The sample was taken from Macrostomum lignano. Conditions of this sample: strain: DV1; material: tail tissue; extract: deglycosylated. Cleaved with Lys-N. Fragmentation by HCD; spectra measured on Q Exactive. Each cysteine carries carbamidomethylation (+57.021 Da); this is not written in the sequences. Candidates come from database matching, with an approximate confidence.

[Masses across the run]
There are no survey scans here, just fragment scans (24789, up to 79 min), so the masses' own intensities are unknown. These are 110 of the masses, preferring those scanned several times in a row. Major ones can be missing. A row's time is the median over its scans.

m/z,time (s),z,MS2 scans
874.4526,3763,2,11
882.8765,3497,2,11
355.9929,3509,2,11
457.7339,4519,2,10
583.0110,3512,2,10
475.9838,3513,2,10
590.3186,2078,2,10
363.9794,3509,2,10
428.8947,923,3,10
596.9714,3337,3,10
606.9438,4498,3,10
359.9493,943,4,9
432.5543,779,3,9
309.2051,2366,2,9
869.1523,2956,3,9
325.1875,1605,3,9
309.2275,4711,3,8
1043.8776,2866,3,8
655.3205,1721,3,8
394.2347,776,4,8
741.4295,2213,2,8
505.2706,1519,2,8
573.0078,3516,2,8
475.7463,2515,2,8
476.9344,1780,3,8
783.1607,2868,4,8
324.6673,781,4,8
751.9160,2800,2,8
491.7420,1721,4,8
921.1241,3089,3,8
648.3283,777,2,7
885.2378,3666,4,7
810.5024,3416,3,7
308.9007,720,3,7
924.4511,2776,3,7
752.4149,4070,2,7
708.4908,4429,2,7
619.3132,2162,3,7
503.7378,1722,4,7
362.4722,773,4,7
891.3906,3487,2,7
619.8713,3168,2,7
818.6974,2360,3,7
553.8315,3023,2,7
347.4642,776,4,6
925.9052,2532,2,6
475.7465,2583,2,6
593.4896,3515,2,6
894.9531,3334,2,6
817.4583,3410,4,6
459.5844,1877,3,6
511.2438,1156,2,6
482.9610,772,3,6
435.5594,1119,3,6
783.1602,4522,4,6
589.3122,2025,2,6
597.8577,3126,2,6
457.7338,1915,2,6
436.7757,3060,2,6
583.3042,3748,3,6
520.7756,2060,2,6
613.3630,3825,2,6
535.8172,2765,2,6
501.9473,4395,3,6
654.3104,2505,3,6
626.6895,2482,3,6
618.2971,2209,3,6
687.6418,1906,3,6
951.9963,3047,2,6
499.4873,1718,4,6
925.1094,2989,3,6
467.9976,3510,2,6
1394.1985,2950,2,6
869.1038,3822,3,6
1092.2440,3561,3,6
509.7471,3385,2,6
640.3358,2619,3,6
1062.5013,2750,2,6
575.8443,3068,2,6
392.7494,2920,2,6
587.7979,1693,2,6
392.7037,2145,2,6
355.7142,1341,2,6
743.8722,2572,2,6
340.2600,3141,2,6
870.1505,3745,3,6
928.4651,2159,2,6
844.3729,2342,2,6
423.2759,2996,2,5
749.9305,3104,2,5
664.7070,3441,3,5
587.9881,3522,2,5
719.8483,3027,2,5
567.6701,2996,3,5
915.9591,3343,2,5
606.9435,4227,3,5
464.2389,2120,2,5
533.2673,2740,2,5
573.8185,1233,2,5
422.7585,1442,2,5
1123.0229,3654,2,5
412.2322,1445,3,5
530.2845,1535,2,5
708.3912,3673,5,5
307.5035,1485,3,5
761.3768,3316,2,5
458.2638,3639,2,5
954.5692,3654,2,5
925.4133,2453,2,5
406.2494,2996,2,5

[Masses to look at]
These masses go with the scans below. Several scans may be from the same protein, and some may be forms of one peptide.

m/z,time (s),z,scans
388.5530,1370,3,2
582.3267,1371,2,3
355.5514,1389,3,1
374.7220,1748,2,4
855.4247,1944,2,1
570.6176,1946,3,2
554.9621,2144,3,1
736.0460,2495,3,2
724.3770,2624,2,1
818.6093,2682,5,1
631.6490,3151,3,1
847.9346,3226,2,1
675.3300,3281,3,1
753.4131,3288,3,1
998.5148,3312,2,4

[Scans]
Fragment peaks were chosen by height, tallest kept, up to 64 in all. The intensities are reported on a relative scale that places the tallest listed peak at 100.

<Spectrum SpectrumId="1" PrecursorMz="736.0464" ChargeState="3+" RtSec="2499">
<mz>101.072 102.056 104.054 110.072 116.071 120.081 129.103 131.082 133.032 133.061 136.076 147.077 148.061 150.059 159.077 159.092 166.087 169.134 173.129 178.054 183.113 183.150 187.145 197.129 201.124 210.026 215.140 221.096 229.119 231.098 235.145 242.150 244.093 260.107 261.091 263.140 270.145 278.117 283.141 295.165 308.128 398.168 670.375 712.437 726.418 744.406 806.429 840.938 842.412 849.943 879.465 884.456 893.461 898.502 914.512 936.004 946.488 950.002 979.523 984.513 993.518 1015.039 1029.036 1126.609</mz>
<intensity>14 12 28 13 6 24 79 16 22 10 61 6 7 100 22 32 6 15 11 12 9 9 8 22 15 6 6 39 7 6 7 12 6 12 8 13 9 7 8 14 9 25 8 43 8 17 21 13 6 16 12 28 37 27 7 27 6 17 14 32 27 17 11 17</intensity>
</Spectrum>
Proposed peptides: {"TIRLIDGEIDGRSGQSSLSAM": "99%"}
From: Profilin (BOX15_Mlig019672g1, A0A267EYG3)
Peaks accounted for: 150.059 (y1), 712.437 (b6), 221.096 (y2), 893.461 (b17++), 984.513 (b19-H2O++), 884.456 (b17-H2O++), 104.054 (Imm-M), 993.518 (b19++), 898.502 (b8), 197.129 (b2-H2O), 159.077 (internal SA), 806.429 (b15++), 950.002 (b18++), 1126.609 (b10), 849.943 (b16++), 131.082 (internal SA-CO), 201.124 (internal SL), 101.072 (Imm-Q), 840.938 (b16-H2O++), 102.056 (Imm-E), 173.129 (internal SL-CO), 1029.036 (b20++), 183.113 (internal SL-H2O), 308.128 (y3), 187.145 (a2), 670.375 (b12++), 229.119 (internal ID), 215.140 (b2)

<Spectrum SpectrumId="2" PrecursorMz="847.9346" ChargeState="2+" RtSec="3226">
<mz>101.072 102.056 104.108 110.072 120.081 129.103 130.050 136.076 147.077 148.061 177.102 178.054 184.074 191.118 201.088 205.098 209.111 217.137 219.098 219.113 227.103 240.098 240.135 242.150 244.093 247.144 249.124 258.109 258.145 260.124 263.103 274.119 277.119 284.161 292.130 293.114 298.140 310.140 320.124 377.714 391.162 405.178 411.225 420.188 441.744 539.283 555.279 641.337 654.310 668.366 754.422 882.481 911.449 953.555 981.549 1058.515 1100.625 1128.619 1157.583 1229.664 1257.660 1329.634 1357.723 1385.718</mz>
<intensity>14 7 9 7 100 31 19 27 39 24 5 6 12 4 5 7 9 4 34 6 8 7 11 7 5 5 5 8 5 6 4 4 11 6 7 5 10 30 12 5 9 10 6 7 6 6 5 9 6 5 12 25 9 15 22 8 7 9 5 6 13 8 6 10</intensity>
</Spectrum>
Proposed peptides: {"[+42.0106]-SQRQVLQVFEQYQ": "99%"}
From: Sperm-associated antigen 6 (BOX15_Mlig008678g1, A0A267DQ56)
Peaks accounted for: 120.081 (Imm-F), 147.077 (y1), 310.140 (y2), 136.076 (Imm-Y), 882.481 (b7), 981.549 (b8), 130.050 (b1), 953.555 (a8), 101.072 (Imm-Q), 1257.660 (b10), 754.422 (b6), 277.119 (internal FE), 1385.718 (b11), 405.178 (internal FEQ), 1128.619 (b9), 641.337 (b5), 258.109 (b2), 1100.625 (a9), 292.130 (y2-H2O), 102.056 (a1), 242.150 (internal LQ), 420.188 (y3-H2O), 240.098 (b2-H2O), 1357.723 (a11), 441.744 (b7++), 1229.664 (a10), 247.144 (internal VF), 249.124 (internal FE-CO), 377.714 (b6++), 293.114 (y2-NH3)

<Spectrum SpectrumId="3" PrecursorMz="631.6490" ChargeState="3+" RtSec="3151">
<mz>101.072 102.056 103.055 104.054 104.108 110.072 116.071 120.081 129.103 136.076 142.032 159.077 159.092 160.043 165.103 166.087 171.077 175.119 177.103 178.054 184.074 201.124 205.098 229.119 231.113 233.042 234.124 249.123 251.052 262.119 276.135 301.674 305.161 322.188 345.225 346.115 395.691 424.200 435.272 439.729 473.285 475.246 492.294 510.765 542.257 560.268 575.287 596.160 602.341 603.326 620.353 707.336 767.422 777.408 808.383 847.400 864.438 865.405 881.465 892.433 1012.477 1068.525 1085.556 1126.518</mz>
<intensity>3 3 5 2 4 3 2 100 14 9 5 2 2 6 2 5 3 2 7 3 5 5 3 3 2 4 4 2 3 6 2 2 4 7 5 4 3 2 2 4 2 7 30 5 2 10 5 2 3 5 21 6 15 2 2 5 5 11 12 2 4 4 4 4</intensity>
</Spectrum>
Proposed peptides: {"KSSAGEFTGFNFQGLRF": "99%"}
From: Profilin (BOX15_Mlig019672g1, A0A267EYG3)
Peaks accounted for: 120.081 (Imm-F), 492.294 (y4), 620.353 (y5), 767.422 (y6), 881.465 (y7), 865.405 (b9), 560.268 (b6), 322.188 (y2), 177.103 (internal GF-CO), 707.336 (b7), 262.119 (internal FN), 166.087 (y1), 603.326 (y5-NH3), 864.438 (b16++), 847.400 (b9-H2O), 1012.477 (b10), 1126.518 (b11), 234.124 (internal FN-CO), 1068.525 (y9-NH3), 1085.556 (y9), 305.161 (y2-NH3), 102.056 (Imm-E), 205.098 (internal GF), 101.072 (Imm-Q), 395.691 (b8-H2O++), 159.077 (internal SA), 808.383 (b8), 249.123 (internal FT), 231.113 (internal FT-H2O), 435.272 (y3), 276.135 (internal FQ), 542.257 (b6-H2O), 424.200 (b9-H2O++)

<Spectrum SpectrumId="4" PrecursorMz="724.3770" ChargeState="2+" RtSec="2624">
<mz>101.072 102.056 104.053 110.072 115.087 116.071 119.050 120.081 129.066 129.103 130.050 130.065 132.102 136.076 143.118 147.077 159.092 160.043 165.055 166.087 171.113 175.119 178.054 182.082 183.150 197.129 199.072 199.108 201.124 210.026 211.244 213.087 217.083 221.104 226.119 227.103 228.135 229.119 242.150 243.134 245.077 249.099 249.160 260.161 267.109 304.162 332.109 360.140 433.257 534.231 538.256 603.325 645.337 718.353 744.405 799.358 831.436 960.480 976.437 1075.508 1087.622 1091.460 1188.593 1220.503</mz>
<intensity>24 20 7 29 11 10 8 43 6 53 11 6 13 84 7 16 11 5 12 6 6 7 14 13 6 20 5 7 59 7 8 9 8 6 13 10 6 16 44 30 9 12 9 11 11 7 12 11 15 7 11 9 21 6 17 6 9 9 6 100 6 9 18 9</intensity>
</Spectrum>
Proposed peptides: {"YLRPDVSEDLQI": "99%"}
From: Sperm-associated antigen 6 (BOX15_Mlig008678g1, A0A267DQ56)
Peaks accounted for: 1075.508 (b9), 136.076 (Imm-Y), 242.150 (y2-H2O), 243.134 (y2-NH3), 101.072 (Imm-Q), 645.337 (b5), 102.056 (Imm-E), 1188.593 (b10), 744.405 (b6), 433.257 (b3), 132.102 (y1), 332.109 (internal SED), 260.161 (y2), 538.256 (b9++), 960.480 (b8), 831.436 (b7), 249.160 (a2)

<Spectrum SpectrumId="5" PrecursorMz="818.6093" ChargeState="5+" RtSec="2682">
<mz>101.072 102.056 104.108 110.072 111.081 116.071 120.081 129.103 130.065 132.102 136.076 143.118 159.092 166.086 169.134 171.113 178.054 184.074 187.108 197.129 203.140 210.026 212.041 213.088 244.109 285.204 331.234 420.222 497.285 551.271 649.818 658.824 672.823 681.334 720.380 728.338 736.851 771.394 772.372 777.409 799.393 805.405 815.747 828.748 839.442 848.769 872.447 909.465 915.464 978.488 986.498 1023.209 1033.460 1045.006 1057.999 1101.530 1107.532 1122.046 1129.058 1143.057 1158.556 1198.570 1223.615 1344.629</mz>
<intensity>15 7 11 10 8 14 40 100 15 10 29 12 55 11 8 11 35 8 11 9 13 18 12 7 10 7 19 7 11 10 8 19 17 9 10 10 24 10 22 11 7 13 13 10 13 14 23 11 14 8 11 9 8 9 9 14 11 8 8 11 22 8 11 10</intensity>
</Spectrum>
Proposed peptides: {"KRPDLGGDFDGWQAVDATPQERSDSIFRTGPCPVKAI picked at isotope +2": "70%", "KRPDLGGDFDGWQAVDATPQ[+0.9840]ERSDSIFRTGPCPVKAI picked at isotope +1": "20%"}
The 1 Da shift has two readings: isotope or deamidation.
From: protein-glutamine gamma-glutamyltransferase (A0A1I8IV24)
Peaks accounted for (top candidate): 159.092 (Imm-W), 120.081 (Imm-F), 736.851 (b13++), 872.447 (y24+++), 772.372 (b14++), 1158.556 (b11), 331.234 (y3), 672.823 (b12++), 101.072 (Imm-Q), 1101.530 (b10), 848.769 (y23+++), 815.747 (y22+++), 203.140 (y2), 839.442 (b8), 986.498 (b9), 497.285 (b4), 777.409 (y21+++), 728.338 (b13-NH3++), 551.271 (b10++), 132.102 (y1), 1344.629 (b12), 102.056 (Imm-E), 285.204 (b2), 420.222 (b8++)

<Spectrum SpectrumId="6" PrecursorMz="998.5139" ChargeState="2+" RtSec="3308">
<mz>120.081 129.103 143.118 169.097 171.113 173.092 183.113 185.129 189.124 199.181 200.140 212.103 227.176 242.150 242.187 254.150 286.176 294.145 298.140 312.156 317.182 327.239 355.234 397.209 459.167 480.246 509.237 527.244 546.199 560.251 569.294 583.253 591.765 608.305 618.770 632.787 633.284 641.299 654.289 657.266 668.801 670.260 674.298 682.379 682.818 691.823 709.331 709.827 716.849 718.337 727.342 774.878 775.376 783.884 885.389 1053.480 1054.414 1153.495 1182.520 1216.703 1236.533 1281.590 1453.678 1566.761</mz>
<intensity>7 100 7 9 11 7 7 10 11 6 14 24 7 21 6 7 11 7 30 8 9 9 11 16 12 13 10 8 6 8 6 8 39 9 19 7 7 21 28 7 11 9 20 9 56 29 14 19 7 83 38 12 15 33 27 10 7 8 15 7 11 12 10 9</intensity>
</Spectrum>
Proposed peptides: {"KSPSCNPNPAEVTALIAGLG": "99%"}
From: Profilin (BOX15_Mlig019672g1, A0A267EYG3)
Peaks accounted for: 718.337 (b14-H2O++), 682.818 (b13-H2O++), 591.765 (b11++), 727.342 (b14++), 783.884 (b15++), 298.140 (internal PAE), 691.823 (b13++), 885.389 (b8), 212.103 (internal NP), 242.150 (internal IAG), 641.299 (b12++), 674.298 (b6), 397.209 (internal PAEV), 775.376 (b15-NH3++), 1182.520 (b11), 774.878 (b15-H2O++), 1281.590 (b12), 459.167 (internal PSCN), 355.234 (internal LIAG), 286.176 (internal TAL), 189.124 (y2), 171.113 (y2-H2O), 509.237 (internal PNPAE), 185.129 (internal AL), 1453.678 (b14), 1053.480 (b10), 608.305 (internal PNPAEV), 317.182 (y4), 670.260 (internal PSCNPN), 169.097 (internal PA), 1566.761 (b15), 583.253 (b11-NH3++), 527.244 (b10++), 560.251 (b5), 633.284 (b12-NH3++ M+1), 227.176 (internal LI), 173.092 (internal TA), 632.787 (b12-NH3++), 657.266 (b6-NH3), 569.294 (internal PAEVTA), 199.181 (internal LI-CO)

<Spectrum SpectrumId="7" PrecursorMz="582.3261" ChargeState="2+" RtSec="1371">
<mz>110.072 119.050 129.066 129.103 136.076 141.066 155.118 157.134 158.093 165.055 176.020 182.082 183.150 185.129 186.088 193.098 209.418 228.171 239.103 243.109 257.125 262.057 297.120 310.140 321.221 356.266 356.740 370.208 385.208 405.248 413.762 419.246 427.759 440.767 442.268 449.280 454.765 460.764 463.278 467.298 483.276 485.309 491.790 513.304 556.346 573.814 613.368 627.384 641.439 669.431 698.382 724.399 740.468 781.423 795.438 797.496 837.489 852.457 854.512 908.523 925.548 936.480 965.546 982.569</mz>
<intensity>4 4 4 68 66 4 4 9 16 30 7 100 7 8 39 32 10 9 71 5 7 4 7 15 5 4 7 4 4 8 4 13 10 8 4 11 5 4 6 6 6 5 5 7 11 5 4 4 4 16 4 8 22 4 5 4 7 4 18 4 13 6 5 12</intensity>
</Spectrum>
Proposed peptides: {"KVKEALANAGY": "99%"}
From: Profilin (BOX15_Mlig019672g1, A0A267EYG3)
Peaks accounted for: 182.082 (y1), 239.103 (y2), 136.076 (Imm-Y), 186.088 (internal AN), 740.468 (b7), 854.512 (b8), 669.431 (b6), 158.093 (internal AN-CO), 310.140 (y3), 925.548 (b9), 419.246 (b8-NH3++), 982.569 (b10), 556.346 (b5), 427.759 (b8++), 228.171 (b2), 157.134 (internal AL-CO), 185.129 (internal AL), 257.125 (internal ANA), 837.489 (b8-NH3), 463.278 (b9++), 467.298 (b4-H2O), 483.276 (b10-NH3++), 936.480 (y9), 965.546 (b10-NH3), 243.109 (internal NAG), 573.814 (parent-NH3++), 491.790 (b10++), 454.765 (b9-NH3++), 485.309 (b4), 442.268 (internal KEAL), 908.523 (b9-NH3), 356.266 (b3), 385.208 (internal EALA), 641.439 (a6), 370.208 (internal ALAN), 129.066 (internal AG)

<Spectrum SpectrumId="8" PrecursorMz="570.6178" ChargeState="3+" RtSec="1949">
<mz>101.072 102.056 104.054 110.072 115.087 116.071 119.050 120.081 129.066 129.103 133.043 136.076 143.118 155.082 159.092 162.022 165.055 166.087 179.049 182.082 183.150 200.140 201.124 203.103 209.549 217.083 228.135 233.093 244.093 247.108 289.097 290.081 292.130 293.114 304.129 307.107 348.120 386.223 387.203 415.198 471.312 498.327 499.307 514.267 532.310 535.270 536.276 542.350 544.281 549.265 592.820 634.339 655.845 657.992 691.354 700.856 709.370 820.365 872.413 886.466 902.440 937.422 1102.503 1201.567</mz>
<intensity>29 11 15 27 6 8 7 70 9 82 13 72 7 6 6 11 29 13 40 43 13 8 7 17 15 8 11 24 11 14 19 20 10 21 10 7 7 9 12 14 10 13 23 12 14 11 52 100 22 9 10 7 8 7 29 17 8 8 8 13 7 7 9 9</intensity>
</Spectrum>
Proposed peptides: {"KAVGSEDRLDITDQY": "90%"}
From: protein-glutamine gamma-glutamyltransferase (A0A1I8IV24)
Peaks accounted for: 136.076 (Imm-Y), 536.276 (b10++), 182.082 (y1), 101.072 (Imm-Q), 293.114 (y2-NH3), 700.856 (b13++), 102.056 (Imm-E), 592.820 (b11++), 292.130 (y2-H2O), 200.140 (b2), 634.339 (b12-H2O++)

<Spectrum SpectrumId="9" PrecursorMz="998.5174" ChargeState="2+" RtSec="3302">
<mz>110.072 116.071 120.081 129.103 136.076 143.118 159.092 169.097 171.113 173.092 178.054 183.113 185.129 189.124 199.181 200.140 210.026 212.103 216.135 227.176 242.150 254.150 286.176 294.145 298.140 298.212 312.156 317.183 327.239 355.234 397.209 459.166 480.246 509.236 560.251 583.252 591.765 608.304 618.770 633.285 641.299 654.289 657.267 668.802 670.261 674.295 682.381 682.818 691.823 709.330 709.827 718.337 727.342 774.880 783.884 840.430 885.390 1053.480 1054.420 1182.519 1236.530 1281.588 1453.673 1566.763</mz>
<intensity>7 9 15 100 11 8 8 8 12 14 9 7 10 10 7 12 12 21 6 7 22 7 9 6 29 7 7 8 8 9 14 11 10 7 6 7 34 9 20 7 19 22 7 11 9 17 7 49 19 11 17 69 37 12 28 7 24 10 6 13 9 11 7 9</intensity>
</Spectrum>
The same precursor as scan 6 and at about the same time. Shared peaks include scan 6's b12++, b13++, b14, b14++, b15, b15++, y2 and y4.
Proposed peptides: {"KSPSCNPNPAEVTALIAGLG": "99%"}
From: Profilin (BOX15_Mlig019672g1, A0A267EYG3)
Peaks accounted for: 718.337 (b14-H2O++), 682.818 (b13-H2O++), 727.342 (b14++), 591.765 (b11++), 298.140 (internal PAE), 783.884 (b15++), 885.390 (b8), 242.150 (internal IAG), 212.103 (internal NP), 691.823 (b13++), 641.299 (b12++), 674.295 (b6), 397.209 (internal PAEV), 173.092 (internal TA), 1182.519 (b11), 774.880 (b15-H2O++), 171.113 (y2-H2O), 1281.588 (b12), 459.166 (internal PSCN), 189.124 (y2), 1053.480 (b10), 185.129 (internal AL), 1566.763 (b15), 286.176 (internal TAL), 608.304 (internal PNPAEV), 355.234 (internal LIAG), 670.261 (internal PSCNPN), 169.097 (internal PA), 317.183 (y4), 199.181 (internal LI-CO), 840.430 (b16++), 1453.673 (b14), 227.176 (internal LI), 583.252 (b11-NH3++), 657.267 (b6-NH3), 298.212 (internal ALI), 509.236 (internal PNPAE), 216.135 (b2), 560.251 (b5)

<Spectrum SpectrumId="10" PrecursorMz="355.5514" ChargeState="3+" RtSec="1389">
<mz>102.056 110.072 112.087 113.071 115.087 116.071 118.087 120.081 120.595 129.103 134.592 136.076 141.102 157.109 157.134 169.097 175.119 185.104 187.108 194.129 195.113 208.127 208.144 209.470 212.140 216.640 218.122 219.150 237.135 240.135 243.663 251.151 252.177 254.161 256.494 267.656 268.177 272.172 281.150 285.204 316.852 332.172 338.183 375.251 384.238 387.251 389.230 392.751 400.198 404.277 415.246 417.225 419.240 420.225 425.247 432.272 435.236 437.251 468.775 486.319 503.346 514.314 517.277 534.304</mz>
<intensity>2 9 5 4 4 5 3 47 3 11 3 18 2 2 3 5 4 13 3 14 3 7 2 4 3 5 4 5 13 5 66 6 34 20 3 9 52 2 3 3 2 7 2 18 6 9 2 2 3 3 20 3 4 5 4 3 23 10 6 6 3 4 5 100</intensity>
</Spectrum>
Proposed peptides: {"KRFVPRYV": "99%"}
From: protein-glutamine gamma-glutamyltransferase (A0A1I8IV24)
Peaks accounted for: 534.304 (y4), 268.177 (b2-NH3), 120.081 (Imm-F), 415.246 (b3-NH3), 254.161 (internal PR), 136.076 (Imm-Y), 437.251 (y3), 267.656 (y4++), 208.127 (b3-NH3++), 468.775 (y7++), 384.238 (b6-NH3++), 112.087 (Imm-R-NH3), 420.225 (y3-NH3), 517.277 (y4-NH3), 216.640 (b3++), 514.314 (b4-NH3), 419.240 (y3-H2O), 134.592 (b2-NH3++), 432.272 (b3), 417.225 (internal PRY), 404.277 (a3), 285.204 (b2), 118.087 (y1), 281.150 (y2), 392.751 (b6++)

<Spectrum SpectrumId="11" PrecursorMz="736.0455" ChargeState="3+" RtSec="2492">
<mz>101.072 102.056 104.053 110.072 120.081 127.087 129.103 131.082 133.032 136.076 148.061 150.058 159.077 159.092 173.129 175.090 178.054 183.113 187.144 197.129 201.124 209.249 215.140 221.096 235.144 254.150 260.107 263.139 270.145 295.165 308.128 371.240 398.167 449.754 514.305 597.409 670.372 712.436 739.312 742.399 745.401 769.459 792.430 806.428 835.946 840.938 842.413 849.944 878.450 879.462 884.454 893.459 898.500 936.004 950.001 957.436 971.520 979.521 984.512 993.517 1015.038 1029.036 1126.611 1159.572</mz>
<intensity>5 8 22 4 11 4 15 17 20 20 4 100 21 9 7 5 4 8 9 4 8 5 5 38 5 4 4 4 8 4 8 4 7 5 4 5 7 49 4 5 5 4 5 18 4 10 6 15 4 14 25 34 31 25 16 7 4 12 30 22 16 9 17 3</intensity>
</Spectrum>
The same precursor as scan 1 and at about the same time. Shared peaks include that scan's b16++, b17++, b18++, b19++, b20++, y1, y2 and y3.
Proposed peptides: {"TIRLIDGEIDGRSGQSSLSAM": "99%"}
From: Profilin (BOX15_Mlig019672g1, A0A267EYG3)
Peaks accounted for: 150.058 (y1), 712.436 (b6), 221.096 (y2), 893.459 (b17++), 898.500 (b8), 984.512 (b19-H2O++), 884.454 (b17-H2O++), 104.053 (Imm-M), 993.517 (b19++), 159.077 (internal SA), 806.428 (b15++), 131.082 (internal SA-CO), 1126.611 (b10), 950.001 (b18++), 849.944 (b16++), 840.938 (b16-H2O++), 1029.036 (b20++), 187.144 (a2), 308.128 (y3), 201.124 (internal SL), 183.113 (internal SL-H2O), 102.056 (Imm-E), 670.372 (b12++), 173.129 (internal SL-CO), 101.072 (Imm-Q), 597.409 (b5), 215.140 (b2), 449.754 (b8++), 742.399 (b14++), 769.459 (b7), 371.240 (b3), 197.129 (b2-H2O)

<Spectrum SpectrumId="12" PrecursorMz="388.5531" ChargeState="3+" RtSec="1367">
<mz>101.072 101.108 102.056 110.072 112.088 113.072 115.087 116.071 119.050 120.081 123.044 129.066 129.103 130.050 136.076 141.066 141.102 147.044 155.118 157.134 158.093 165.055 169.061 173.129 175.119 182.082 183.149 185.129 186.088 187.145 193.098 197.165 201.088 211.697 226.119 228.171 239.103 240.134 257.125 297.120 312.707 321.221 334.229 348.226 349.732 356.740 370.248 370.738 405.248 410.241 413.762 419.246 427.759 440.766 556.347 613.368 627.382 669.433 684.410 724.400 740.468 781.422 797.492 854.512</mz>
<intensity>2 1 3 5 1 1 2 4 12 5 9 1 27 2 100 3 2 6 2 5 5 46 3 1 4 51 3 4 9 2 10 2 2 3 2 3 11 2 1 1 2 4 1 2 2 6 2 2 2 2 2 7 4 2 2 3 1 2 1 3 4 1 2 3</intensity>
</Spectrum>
The same neutral mass as scan 7, in a different charge state and at about the same time. Shared peaks include scan 7's b2, b5, b6, b7, b8, b8++, y1 and y2.
Proposed peptides: {"KVKEALANAGY": "99%"}
From: Profilin (BOX15_Mlig019672g1, A0A267EYG3)
Peaks accounted for: 136.076 (Imm-Y), 182.082 (y1), 239.103 (y2), 186.088 (internal AN), 419.246 (b8-NH3++), 157.134 (internal AL-CO), 158.093 (internal AN-CO), 740.468 (b7), 427.759 (b8++), 185.129 (internal AL), 102.056 (Imm-E), 854.512 (b8), 228.171 (b2), 556.347 (b5), 370.738 (b7++), 669.433 (b6), 101.072 (internal AG-CO), 201.088 (internal EA), 101.108 (a1), 129.066 (internal AG), 257.125 (internal ANA)

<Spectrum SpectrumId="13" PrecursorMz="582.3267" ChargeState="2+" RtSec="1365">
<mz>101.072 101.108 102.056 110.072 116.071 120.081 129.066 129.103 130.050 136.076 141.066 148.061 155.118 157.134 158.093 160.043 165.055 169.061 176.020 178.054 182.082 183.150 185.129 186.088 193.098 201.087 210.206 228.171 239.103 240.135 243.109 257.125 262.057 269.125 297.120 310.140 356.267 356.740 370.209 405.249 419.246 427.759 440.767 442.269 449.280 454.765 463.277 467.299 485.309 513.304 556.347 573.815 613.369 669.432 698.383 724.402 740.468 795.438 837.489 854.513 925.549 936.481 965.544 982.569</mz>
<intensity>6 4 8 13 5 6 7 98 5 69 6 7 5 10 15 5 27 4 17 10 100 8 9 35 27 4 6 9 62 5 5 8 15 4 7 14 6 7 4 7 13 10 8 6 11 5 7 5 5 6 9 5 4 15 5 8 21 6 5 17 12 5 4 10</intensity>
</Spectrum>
The same precursor as scan 7 and at about the same time. Shared peaks include scan 7's b8++, b9, b9++, b10, y1, y2, y3 and y9.
Proposed peptides: {"KVKEALANAGY": "99%"}
From: Profilin (BOX15_Mlig019672g1, A0A267EYG3)
Peaks accounted for: 182.082 (y1), 136.076 (Imm-Y), 239.103 (y2), 186.088 (internal AN), 740.468 (b7), 854.513 (b8), 158.093 (internal AN-CO), 669.432 (b6), 310.140 (y3), 419.246 (b8-NH3++), 925.549 (b9), 982.569 (b10), 427.759 (b8++), 157.134 (internal AL-CO), 556.347 (b5), 185.129 (internal AL), 228.171 (b2), 102.056 (Imm-E), 257.125 (internal ANA), 463.277 (b9++), 129.066 (internal AG), 101.072 (internal AG-CO), 442.269 (internal KEAL), 356.267 (b3), 243.109 (internal NAG), 485.309 (b4), 467.299 (b4-H2O), 837.489 (b8-NH3), 454.765 (b9-NH3++), 936.481 (y9), 573.815 (parent-NH3++), 965.544 (b10-NH3), 101.108 (a1), 201.087 (internal EA), 370.209 (internal ALAN)

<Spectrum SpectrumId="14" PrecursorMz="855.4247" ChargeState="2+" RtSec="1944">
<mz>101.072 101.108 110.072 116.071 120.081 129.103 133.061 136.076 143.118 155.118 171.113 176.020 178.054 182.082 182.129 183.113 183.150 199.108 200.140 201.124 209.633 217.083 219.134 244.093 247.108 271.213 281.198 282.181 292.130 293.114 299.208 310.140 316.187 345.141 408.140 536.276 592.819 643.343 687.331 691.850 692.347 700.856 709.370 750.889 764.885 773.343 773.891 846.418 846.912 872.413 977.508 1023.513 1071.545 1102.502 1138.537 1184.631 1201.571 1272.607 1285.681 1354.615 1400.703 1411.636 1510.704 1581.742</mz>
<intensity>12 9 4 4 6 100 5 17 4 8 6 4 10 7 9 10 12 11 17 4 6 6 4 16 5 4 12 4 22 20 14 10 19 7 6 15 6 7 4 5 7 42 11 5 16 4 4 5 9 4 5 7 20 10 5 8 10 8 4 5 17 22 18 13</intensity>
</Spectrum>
Same neutral mass as scan 8, at another charge and at about the same time. Shared peaks include scan 8's b2, b10++, b11++, b13++ and y1.
Proposed peptides: {"KAVGSEDRLDITDQY": "99%"}
From: protein-glutamine gamma-glutamyltransferase (A0A1I8IV24)
Peaks accounted for: 700.856 (b13++), 1411.636 (y12), 292.130 (y2-H2O), 293.114 (y2-NH3), 1071.545 (b10), 1510.704 (y13), 200.140 (b2), 136.076 (Imm-Y), 1400.703 (b13), 244.093 (internal DQ), 764.885 (b14++), 536.276 (b10++), 299.208 (b3), 1581.742 (y14), 281.198 (b3-H2O), 101.072 (Imm-Q), 310.140 (y2), 183.113 (b2-NH3), 846.912 (parent-NH3++), 182.129 (b2-H2O), 101.108 (a1), 1184.631 (b11), 345.141 (internal TDQ), 182.082 (y1), 643.343 (b12++), 1023.513 (y8), 692.347 (b13-NH3++), 171.113 (internal AV), 217.083 (internal SE), 592.819 (b11++), 408.140 (y3-NH3), 691.850 (b13-H2O++), 846.418 (parent-H2O++), 1354.615 (y11), 1138.537 (y9), 1285.681 (b12), 282.181 (b3-NH3), 687.331 (b7), 271.213 (a3), 143.118 (internal AV-CO)

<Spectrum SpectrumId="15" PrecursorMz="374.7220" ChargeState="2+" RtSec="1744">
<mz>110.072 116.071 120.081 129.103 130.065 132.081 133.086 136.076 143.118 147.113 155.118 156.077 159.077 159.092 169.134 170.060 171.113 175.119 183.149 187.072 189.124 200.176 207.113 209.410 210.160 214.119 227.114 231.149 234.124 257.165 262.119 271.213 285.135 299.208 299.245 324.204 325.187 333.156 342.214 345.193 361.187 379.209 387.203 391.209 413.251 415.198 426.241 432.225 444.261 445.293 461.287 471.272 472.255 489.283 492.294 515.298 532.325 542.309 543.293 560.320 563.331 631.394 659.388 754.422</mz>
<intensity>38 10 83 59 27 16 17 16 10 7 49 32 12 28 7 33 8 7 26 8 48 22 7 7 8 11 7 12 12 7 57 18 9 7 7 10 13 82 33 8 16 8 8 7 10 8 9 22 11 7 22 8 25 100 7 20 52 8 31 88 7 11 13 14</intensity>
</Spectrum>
Proposed peptides: {"KVNFAVA": "80%"}
From: Profilin (BOX15_Mlig019672g1, A0A267EYG3), if the peptide is right
Peaks accounted for: 489.283 (b4), 560.320 (b5), 120.081 (Imm-F), 333.156 (internal NFA), 532.325 (a5), 189.124 (y2), 342.214 (b3), 543.293 (b5-NH3), 472.255 (b4-NH3), 432.225 (internal VNFA), 461.287 (a4), 200.176 (a2), 361.187 (internal VNF), 325.187 (b3-NH3), 659.388 (b6), 631.394 (a6), 324.204 (b3-H2O), 471.272 (b4-H2O), 171.113 (y2-H2O), 542.309 (b5-H2O), 210.160 (b2-H2O)

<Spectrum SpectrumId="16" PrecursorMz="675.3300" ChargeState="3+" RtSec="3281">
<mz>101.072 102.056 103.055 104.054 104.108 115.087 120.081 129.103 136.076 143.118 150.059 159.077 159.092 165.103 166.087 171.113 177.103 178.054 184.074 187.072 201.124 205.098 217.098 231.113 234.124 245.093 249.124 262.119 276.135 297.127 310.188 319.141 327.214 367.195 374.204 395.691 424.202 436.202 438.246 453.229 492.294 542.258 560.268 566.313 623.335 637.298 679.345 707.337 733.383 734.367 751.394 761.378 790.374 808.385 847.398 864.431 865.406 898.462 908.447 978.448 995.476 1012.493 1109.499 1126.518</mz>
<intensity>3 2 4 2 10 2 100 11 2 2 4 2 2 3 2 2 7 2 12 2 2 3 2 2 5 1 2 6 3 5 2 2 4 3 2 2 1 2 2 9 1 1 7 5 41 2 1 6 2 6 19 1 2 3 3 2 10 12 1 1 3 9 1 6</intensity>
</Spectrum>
Relative to scan 3, this peptide measures about 131.04 Da heavier. The peaks in common include scan 3's b6, b7, b8, b9, b11 and b16++. Shifted by that mass: that scan's y1 to 297.127 (y2 here), y2 to 453.229 (y3 here), y3 to 566.313 (y4 here), y4 to 623.335 (y5 here), y5 to 751.394 (y6 here).
Proposed peptides: {"KSSAGEFTGFNFQGLRFM": "99%"}
From: Profilin (BOX15_Mlig019672g1, A0A267EYG3)
Peaks accounted for: 120.081 (Imm-F), 623.335 (y5), 751.394 (y6), 898.462 (y7), 865.406 (b9), 1012.493 (parent++), 453.229 (y3), 560.268 (b6), 177.103 (internal GF-CO), 734.367 (y6-NH3), 1126.518 (b11), 262.119 (internal FN), 707.337 (b7), 297.127 (y2), 566.313 (y4), 234.124 (internal FN-CO), 150.059 (y1), 327.214 (internal GLR), 276.135 (internal FQ), 205.098 (internal GF), 101.072 (Imm-Q), 808.385 (b8), 847.398 (b9-H2O), 995.476 (y8-NH3), 102.056 (Imm-E), 436.202 (y3-NH3), 159.077 (internal SA), 864.431 (b16++), 249.124 (internal FT), 395.691 (b8-H2O++), 637.298 (b12++), 231.113 (internal FT-H2O), 187.072 (internal GE), 171.113 (internal GL), 104.054 (Imm-M), 143.118 (internal GL-CO), 319.141 (internal GFN), 374.204 (b4), 790.374 (b8-H2O), 679.345 (a7), 542.258 (b6-H2O), 424.202 (b9-H2O++), 1109.499 (b11-NH3)

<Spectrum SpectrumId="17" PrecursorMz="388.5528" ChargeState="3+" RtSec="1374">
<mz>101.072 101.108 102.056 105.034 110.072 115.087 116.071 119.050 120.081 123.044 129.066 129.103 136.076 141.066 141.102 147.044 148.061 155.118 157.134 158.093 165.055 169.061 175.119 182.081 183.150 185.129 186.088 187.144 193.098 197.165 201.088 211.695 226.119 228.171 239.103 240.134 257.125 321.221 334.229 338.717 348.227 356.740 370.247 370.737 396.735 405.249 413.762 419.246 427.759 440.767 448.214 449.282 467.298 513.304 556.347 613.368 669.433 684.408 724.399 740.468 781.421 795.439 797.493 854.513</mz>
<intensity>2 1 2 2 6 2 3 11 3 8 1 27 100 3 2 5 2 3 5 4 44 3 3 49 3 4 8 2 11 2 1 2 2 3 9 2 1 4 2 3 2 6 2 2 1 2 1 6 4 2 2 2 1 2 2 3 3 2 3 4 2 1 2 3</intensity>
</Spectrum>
Same precursor as scan 12 and at about the same time. Shared peaks include that scan's b5, b6, b7, b7++, b8, b8++, y1 and y2.
Proposed peptides: {"KVKEALANAGY": "99%"}
From: Profilin (BOX15_Mlig019672g1, A0A267EYG3)
Peaks accounted for: 136.076 (Imm-Y), 182.081 (y1), 239.103 (y2), 186.088 (internal AN), 419.246 (b8-NH3++), 157.134 (internal AL-CO), 740.468 (b7), 427.759 (b8++), 158.093 (internal AN-CO), 185.129 (internal AL), 228.171 (b2), 854.513 (b8), 669.433 (b6), 556.347 (b5), 102.056 (Imm-E), 101.072 (internal AG-CO), 370.737 (b7++), 129.066 (internal AG), 101.108 (a1), 201.088 (internal EA), 467.298 (b4-H2O), 257.125 (internal ANA)

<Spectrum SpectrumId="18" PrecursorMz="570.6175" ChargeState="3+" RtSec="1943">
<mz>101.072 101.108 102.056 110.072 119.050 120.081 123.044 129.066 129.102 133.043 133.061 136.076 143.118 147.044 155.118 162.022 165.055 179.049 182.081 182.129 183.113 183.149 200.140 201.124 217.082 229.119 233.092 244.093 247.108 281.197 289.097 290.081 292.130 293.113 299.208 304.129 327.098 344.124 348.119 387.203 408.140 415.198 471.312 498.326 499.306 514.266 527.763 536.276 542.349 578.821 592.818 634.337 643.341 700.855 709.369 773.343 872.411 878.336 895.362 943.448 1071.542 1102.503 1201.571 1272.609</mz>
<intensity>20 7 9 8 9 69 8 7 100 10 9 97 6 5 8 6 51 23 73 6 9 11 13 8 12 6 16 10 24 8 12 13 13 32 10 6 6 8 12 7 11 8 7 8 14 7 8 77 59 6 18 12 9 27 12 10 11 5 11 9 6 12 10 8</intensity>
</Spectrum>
The same precursor as scan 8 and at about the same time. The peaks in common include scan 8's b2, b10++, b11++, b13++ and y1.
Proposed peptides: {"KAVGSEDRLDITDQY": "99%"}
From: protein-glutamine gamma-glutamyltransferase (A0A1I8IV24)
Peaks accounted for: 136.076 (Imm-Y), 536.276 (b10++), 182.081 (y1), 293.113 (y2-NH3), 700.855 (b13++), 101.072 (Imm-Q), 592.818 (b11++), 292.130 (y2-H2O), 200.140 (b2), 634.337 (b12-H2O++), 408.140 (y3-NH3), 299.208 (b3), 643.341 (b12++), 183.113 (b2-NH3), 102.056 (Imm-E), 281.197 (b3-H2O), 527.763 (b10-NH3++), 514.266 (internal EDRL), 101.108 (a1), 182.129 (b2-H2O), 1071.542 (b10)

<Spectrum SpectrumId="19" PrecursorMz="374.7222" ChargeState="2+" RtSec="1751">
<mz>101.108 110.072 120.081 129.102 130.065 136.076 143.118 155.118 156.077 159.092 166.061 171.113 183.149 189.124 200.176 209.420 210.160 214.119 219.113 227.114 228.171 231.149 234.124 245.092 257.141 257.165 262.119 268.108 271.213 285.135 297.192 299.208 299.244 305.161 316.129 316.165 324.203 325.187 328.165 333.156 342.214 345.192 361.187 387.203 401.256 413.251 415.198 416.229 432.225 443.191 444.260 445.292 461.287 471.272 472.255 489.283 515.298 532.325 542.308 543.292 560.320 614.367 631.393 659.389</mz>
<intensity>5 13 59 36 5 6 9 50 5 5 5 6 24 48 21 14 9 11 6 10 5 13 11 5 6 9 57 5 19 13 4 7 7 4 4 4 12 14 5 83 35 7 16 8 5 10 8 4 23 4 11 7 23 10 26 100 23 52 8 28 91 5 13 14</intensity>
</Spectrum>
Proposed peptides: {"KVNFAVA": "90%"}
From: Profilin (BOX15_Mlig019672g1, A0A267EYG3)
Peaks accounted for: 489.283 (b4), 560.320 (b5), 333.156 (internal NFA), 120.081 (Imm-F), 262.119 (internal NF), 532.325 (a5), 189.124 (y2), 342.214 (b3), 543.292 (b5-NH3), 472.255 (b4-NH3), 461.287 (a4), 432.225 (internal VNFA), 200.176 (a2), 361.187 (internal VNF), 659.389 (b6), 325.187 (b3-NH3), 631.393 (a6), 324.203 (b3-H2O), 234.124 (internal NF-CO), 214.119 (internal VN), 471.272 (b4-H2O), 210.160 (b2-H2O), 542.308 (b5-H2O), 171.113 (y2-H2O), 219.113 (internal FA), 228.171 (b2), 101.108 (a1)

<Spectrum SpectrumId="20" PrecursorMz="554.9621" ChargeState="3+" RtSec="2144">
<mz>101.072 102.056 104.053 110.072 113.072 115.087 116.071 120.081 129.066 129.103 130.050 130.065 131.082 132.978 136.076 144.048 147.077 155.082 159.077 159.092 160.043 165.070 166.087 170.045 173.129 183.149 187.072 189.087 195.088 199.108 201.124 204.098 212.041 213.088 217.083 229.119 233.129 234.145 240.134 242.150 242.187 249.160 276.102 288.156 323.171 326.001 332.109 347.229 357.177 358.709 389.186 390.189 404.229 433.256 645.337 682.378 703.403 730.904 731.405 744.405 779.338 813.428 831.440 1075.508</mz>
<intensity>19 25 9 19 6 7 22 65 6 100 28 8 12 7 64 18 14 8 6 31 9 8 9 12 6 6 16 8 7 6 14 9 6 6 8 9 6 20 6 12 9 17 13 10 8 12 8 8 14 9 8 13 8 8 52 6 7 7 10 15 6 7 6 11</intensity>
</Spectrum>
Against scan 4, this peptide measures about 215.13 Da heavier. Recurring here: that scan's b3, b5, b6, b7 and b9. Shifted by that mass: scan 4's y1 to 347.229 (y3 here).
Proposed peptides: {"YLRPDVSEDLQIKS": "99%"}
From: Sperm-associated antigen 6 (BOX15_Mlig008678g1, A0A267DQ56)
Peaks accounted for: 136.076 (Imm-Y), 645.337 (b5), 102.056 (Imm-E), 234.145 (y2), 101.072 (Imm-Q), 249.160 (a2), 744.405 (b6), 357.177 (internal DLQ), 1075.508 (b9), 433.256 (b3), 332.109 (internal SED), 347.229 (y3), 323.171 (b5++), 813.428 (b7-H2O), 703.403 (y6), 831.440 (b7)

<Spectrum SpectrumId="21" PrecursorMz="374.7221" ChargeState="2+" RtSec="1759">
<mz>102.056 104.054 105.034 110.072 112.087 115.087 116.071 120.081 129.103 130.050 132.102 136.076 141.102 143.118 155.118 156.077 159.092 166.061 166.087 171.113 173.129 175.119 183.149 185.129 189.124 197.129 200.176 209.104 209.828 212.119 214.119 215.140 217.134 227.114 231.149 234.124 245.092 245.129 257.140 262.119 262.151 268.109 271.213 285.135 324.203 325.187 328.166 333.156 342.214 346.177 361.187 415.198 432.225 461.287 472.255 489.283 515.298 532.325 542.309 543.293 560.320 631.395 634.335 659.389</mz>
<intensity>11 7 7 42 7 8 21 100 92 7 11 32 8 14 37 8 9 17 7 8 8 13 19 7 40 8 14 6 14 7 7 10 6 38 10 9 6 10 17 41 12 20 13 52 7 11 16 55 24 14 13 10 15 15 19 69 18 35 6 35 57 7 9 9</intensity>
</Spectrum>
The same precursor as scan 19 and at about the same time. Recurring here: scan 19's b3, b4, b5, b6 and y2.
Proposed peptides: {"KVNFAVA": "75%"}
From: Profilin (BOX15_Mlig019672g1, A0A267EYG3), if the peptide is right
Peaks accounted for: 120.081 (Imm-F), 489.283 (b4), 560.320 (b5), 333.156 (internal NFA), 189.124 (y2), 532.325 (a5), 543.293 (b5-NH3), 342.214 (b3), 472.255 (b4-NH3), 461.287 (a4), 432.225 (internal VNFA), 200.176 (a2), 361.187 (internal VNF), 325.187 (b3-NH3), 659.389 (b6), 171.113 (y2-H2O), 631.395 (a6), 324.203 (b3-H2O), 542.309 (b5-H2O)

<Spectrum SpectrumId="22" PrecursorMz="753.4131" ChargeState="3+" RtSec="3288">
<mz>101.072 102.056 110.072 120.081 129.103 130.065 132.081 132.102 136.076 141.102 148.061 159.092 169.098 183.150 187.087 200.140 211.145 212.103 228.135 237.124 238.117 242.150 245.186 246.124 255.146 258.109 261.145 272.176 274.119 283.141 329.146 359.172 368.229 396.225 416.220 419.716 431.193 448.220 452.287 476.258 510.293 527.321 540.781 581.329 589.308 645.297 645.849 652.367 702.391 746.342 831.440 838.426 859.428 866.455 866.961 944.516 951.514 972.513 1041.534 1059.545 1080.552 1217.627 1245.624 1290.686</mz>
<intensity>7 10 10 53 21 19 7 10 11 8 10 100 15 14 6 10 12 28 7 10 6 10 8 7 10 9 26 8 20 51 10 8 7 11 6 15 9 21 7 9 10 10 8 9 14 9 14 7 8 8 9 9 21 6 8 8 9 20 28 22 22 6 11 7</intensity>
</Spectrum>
Proposed peptides: {"KCVHLEALEPLLQEAPANIL": "90%"}
From: Sperm-associated antigen 6 (BOX15_Mlig008678g1, A0A267DQ56)
Peaks accounted for: 1080.552 (b9), 419.716 (b7++), 645.849 (b11++), 589.308 (b10++), 110.072 (Imm-H), 510.293 (y5-NH3), 102.056 (Imm-E), 527.321 (y5), 132.102 (y1), 581.329 (y6-NH3), 476.258 (b8++), 838.426 (b7), 951.514 (b8), 540.781 (b9++), 702.391 (b12++), 866.961 (b15++ M+1), 245.186 (y2), 1290.686 (b11), 101.072 (Imm-Q), 866.455 (b15++)

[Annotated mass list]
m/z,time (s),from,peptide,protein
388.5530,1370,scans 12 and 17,KVKEALANAGY,Profilin (A0A267EYG3)
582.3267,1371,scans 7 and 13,KVKEALANAGY,Profilin (A0A267EYG3)
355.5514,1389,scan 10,KRFVPRYV,protein-glutamine gamma-glutamyltransferase (A0A1I8IV24)
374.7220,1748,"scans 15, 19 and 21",KVNFAVA,Profilin (A0A267EYG3)
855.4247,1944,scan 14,KAVGSEDRLDITDQY,protein-glutamine gamma-glutamyltransferase (A0A1I8IV24)
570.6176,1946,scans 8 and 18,KAVGSEDRLDITDQY,protein-glutamine gamma-glutamyltransferase (A0A1I8IV24)
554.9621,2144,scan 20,YLRPDVSEDLQIKS,Sperm-associated antigen 6 (A0A267DQ56)
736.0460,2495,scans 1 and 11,TIRLIDGEIDGRSGQSSLSAM,Profilin (A0A267EYG3)
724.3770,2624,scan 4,YLRPDVSEDLQI,Sperm-associated antigen 6 (A0A267DQ56)
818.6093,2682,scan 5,KRPDLGGDFDGWQAVDATPQERSDSIFRTGPCPVKAI picked at isotope +2 (uncertain),protein-glutamine gamma-glutamyltransferase (A0A1I8IV24)
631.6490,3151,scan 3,KSSAGEFTGFNFQGLRF,Profilin (A0A267EYG3)
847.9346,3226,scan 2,[+42.0106]-SQRQVLQVFEQYQ,Sperm-associated antigen 6 (A0A267DQ56)
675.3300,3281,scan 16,KSSAGEFTGFNFQGLRFM,Profilin (A0A267EYG3)
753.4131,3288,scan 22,KCVHLEALEPLLQEAPANIL,Sperm-associated antigen 6 (A0A267DQ56)
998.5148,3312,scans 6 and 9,KSPSCNPNPAEVTALIAGLG,Profilin (A0A267EYG3)

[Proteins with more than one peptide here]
- Scans 1, 3, 6, 7, 9, 11, 12, 13, 16, 17 and 19: 6 peptides of Profilin (BOX15_Mlig019672g1, A0A267EYG3). These scans cover residues 54-112 and 139-156 of its 156 residues. Scans 15 and 21 may belong here too.
- Scans 2, 4, 20 and 22: 4 peptides of Sperm-associated antigen 6 (BOX15_Mlig008678g1, A0A267DQ56). These scans cover residues 2-14, 387-400 and 410-429 of its 508 residues.
- Scans 5, 8, 10, 14 and 18: 3 peptides of protein-glutamine gamma-glutamyltransferase (A0A1I8IV24). These scans cover residues 392-399, 733-769 and 819-833 of its 1170 residues.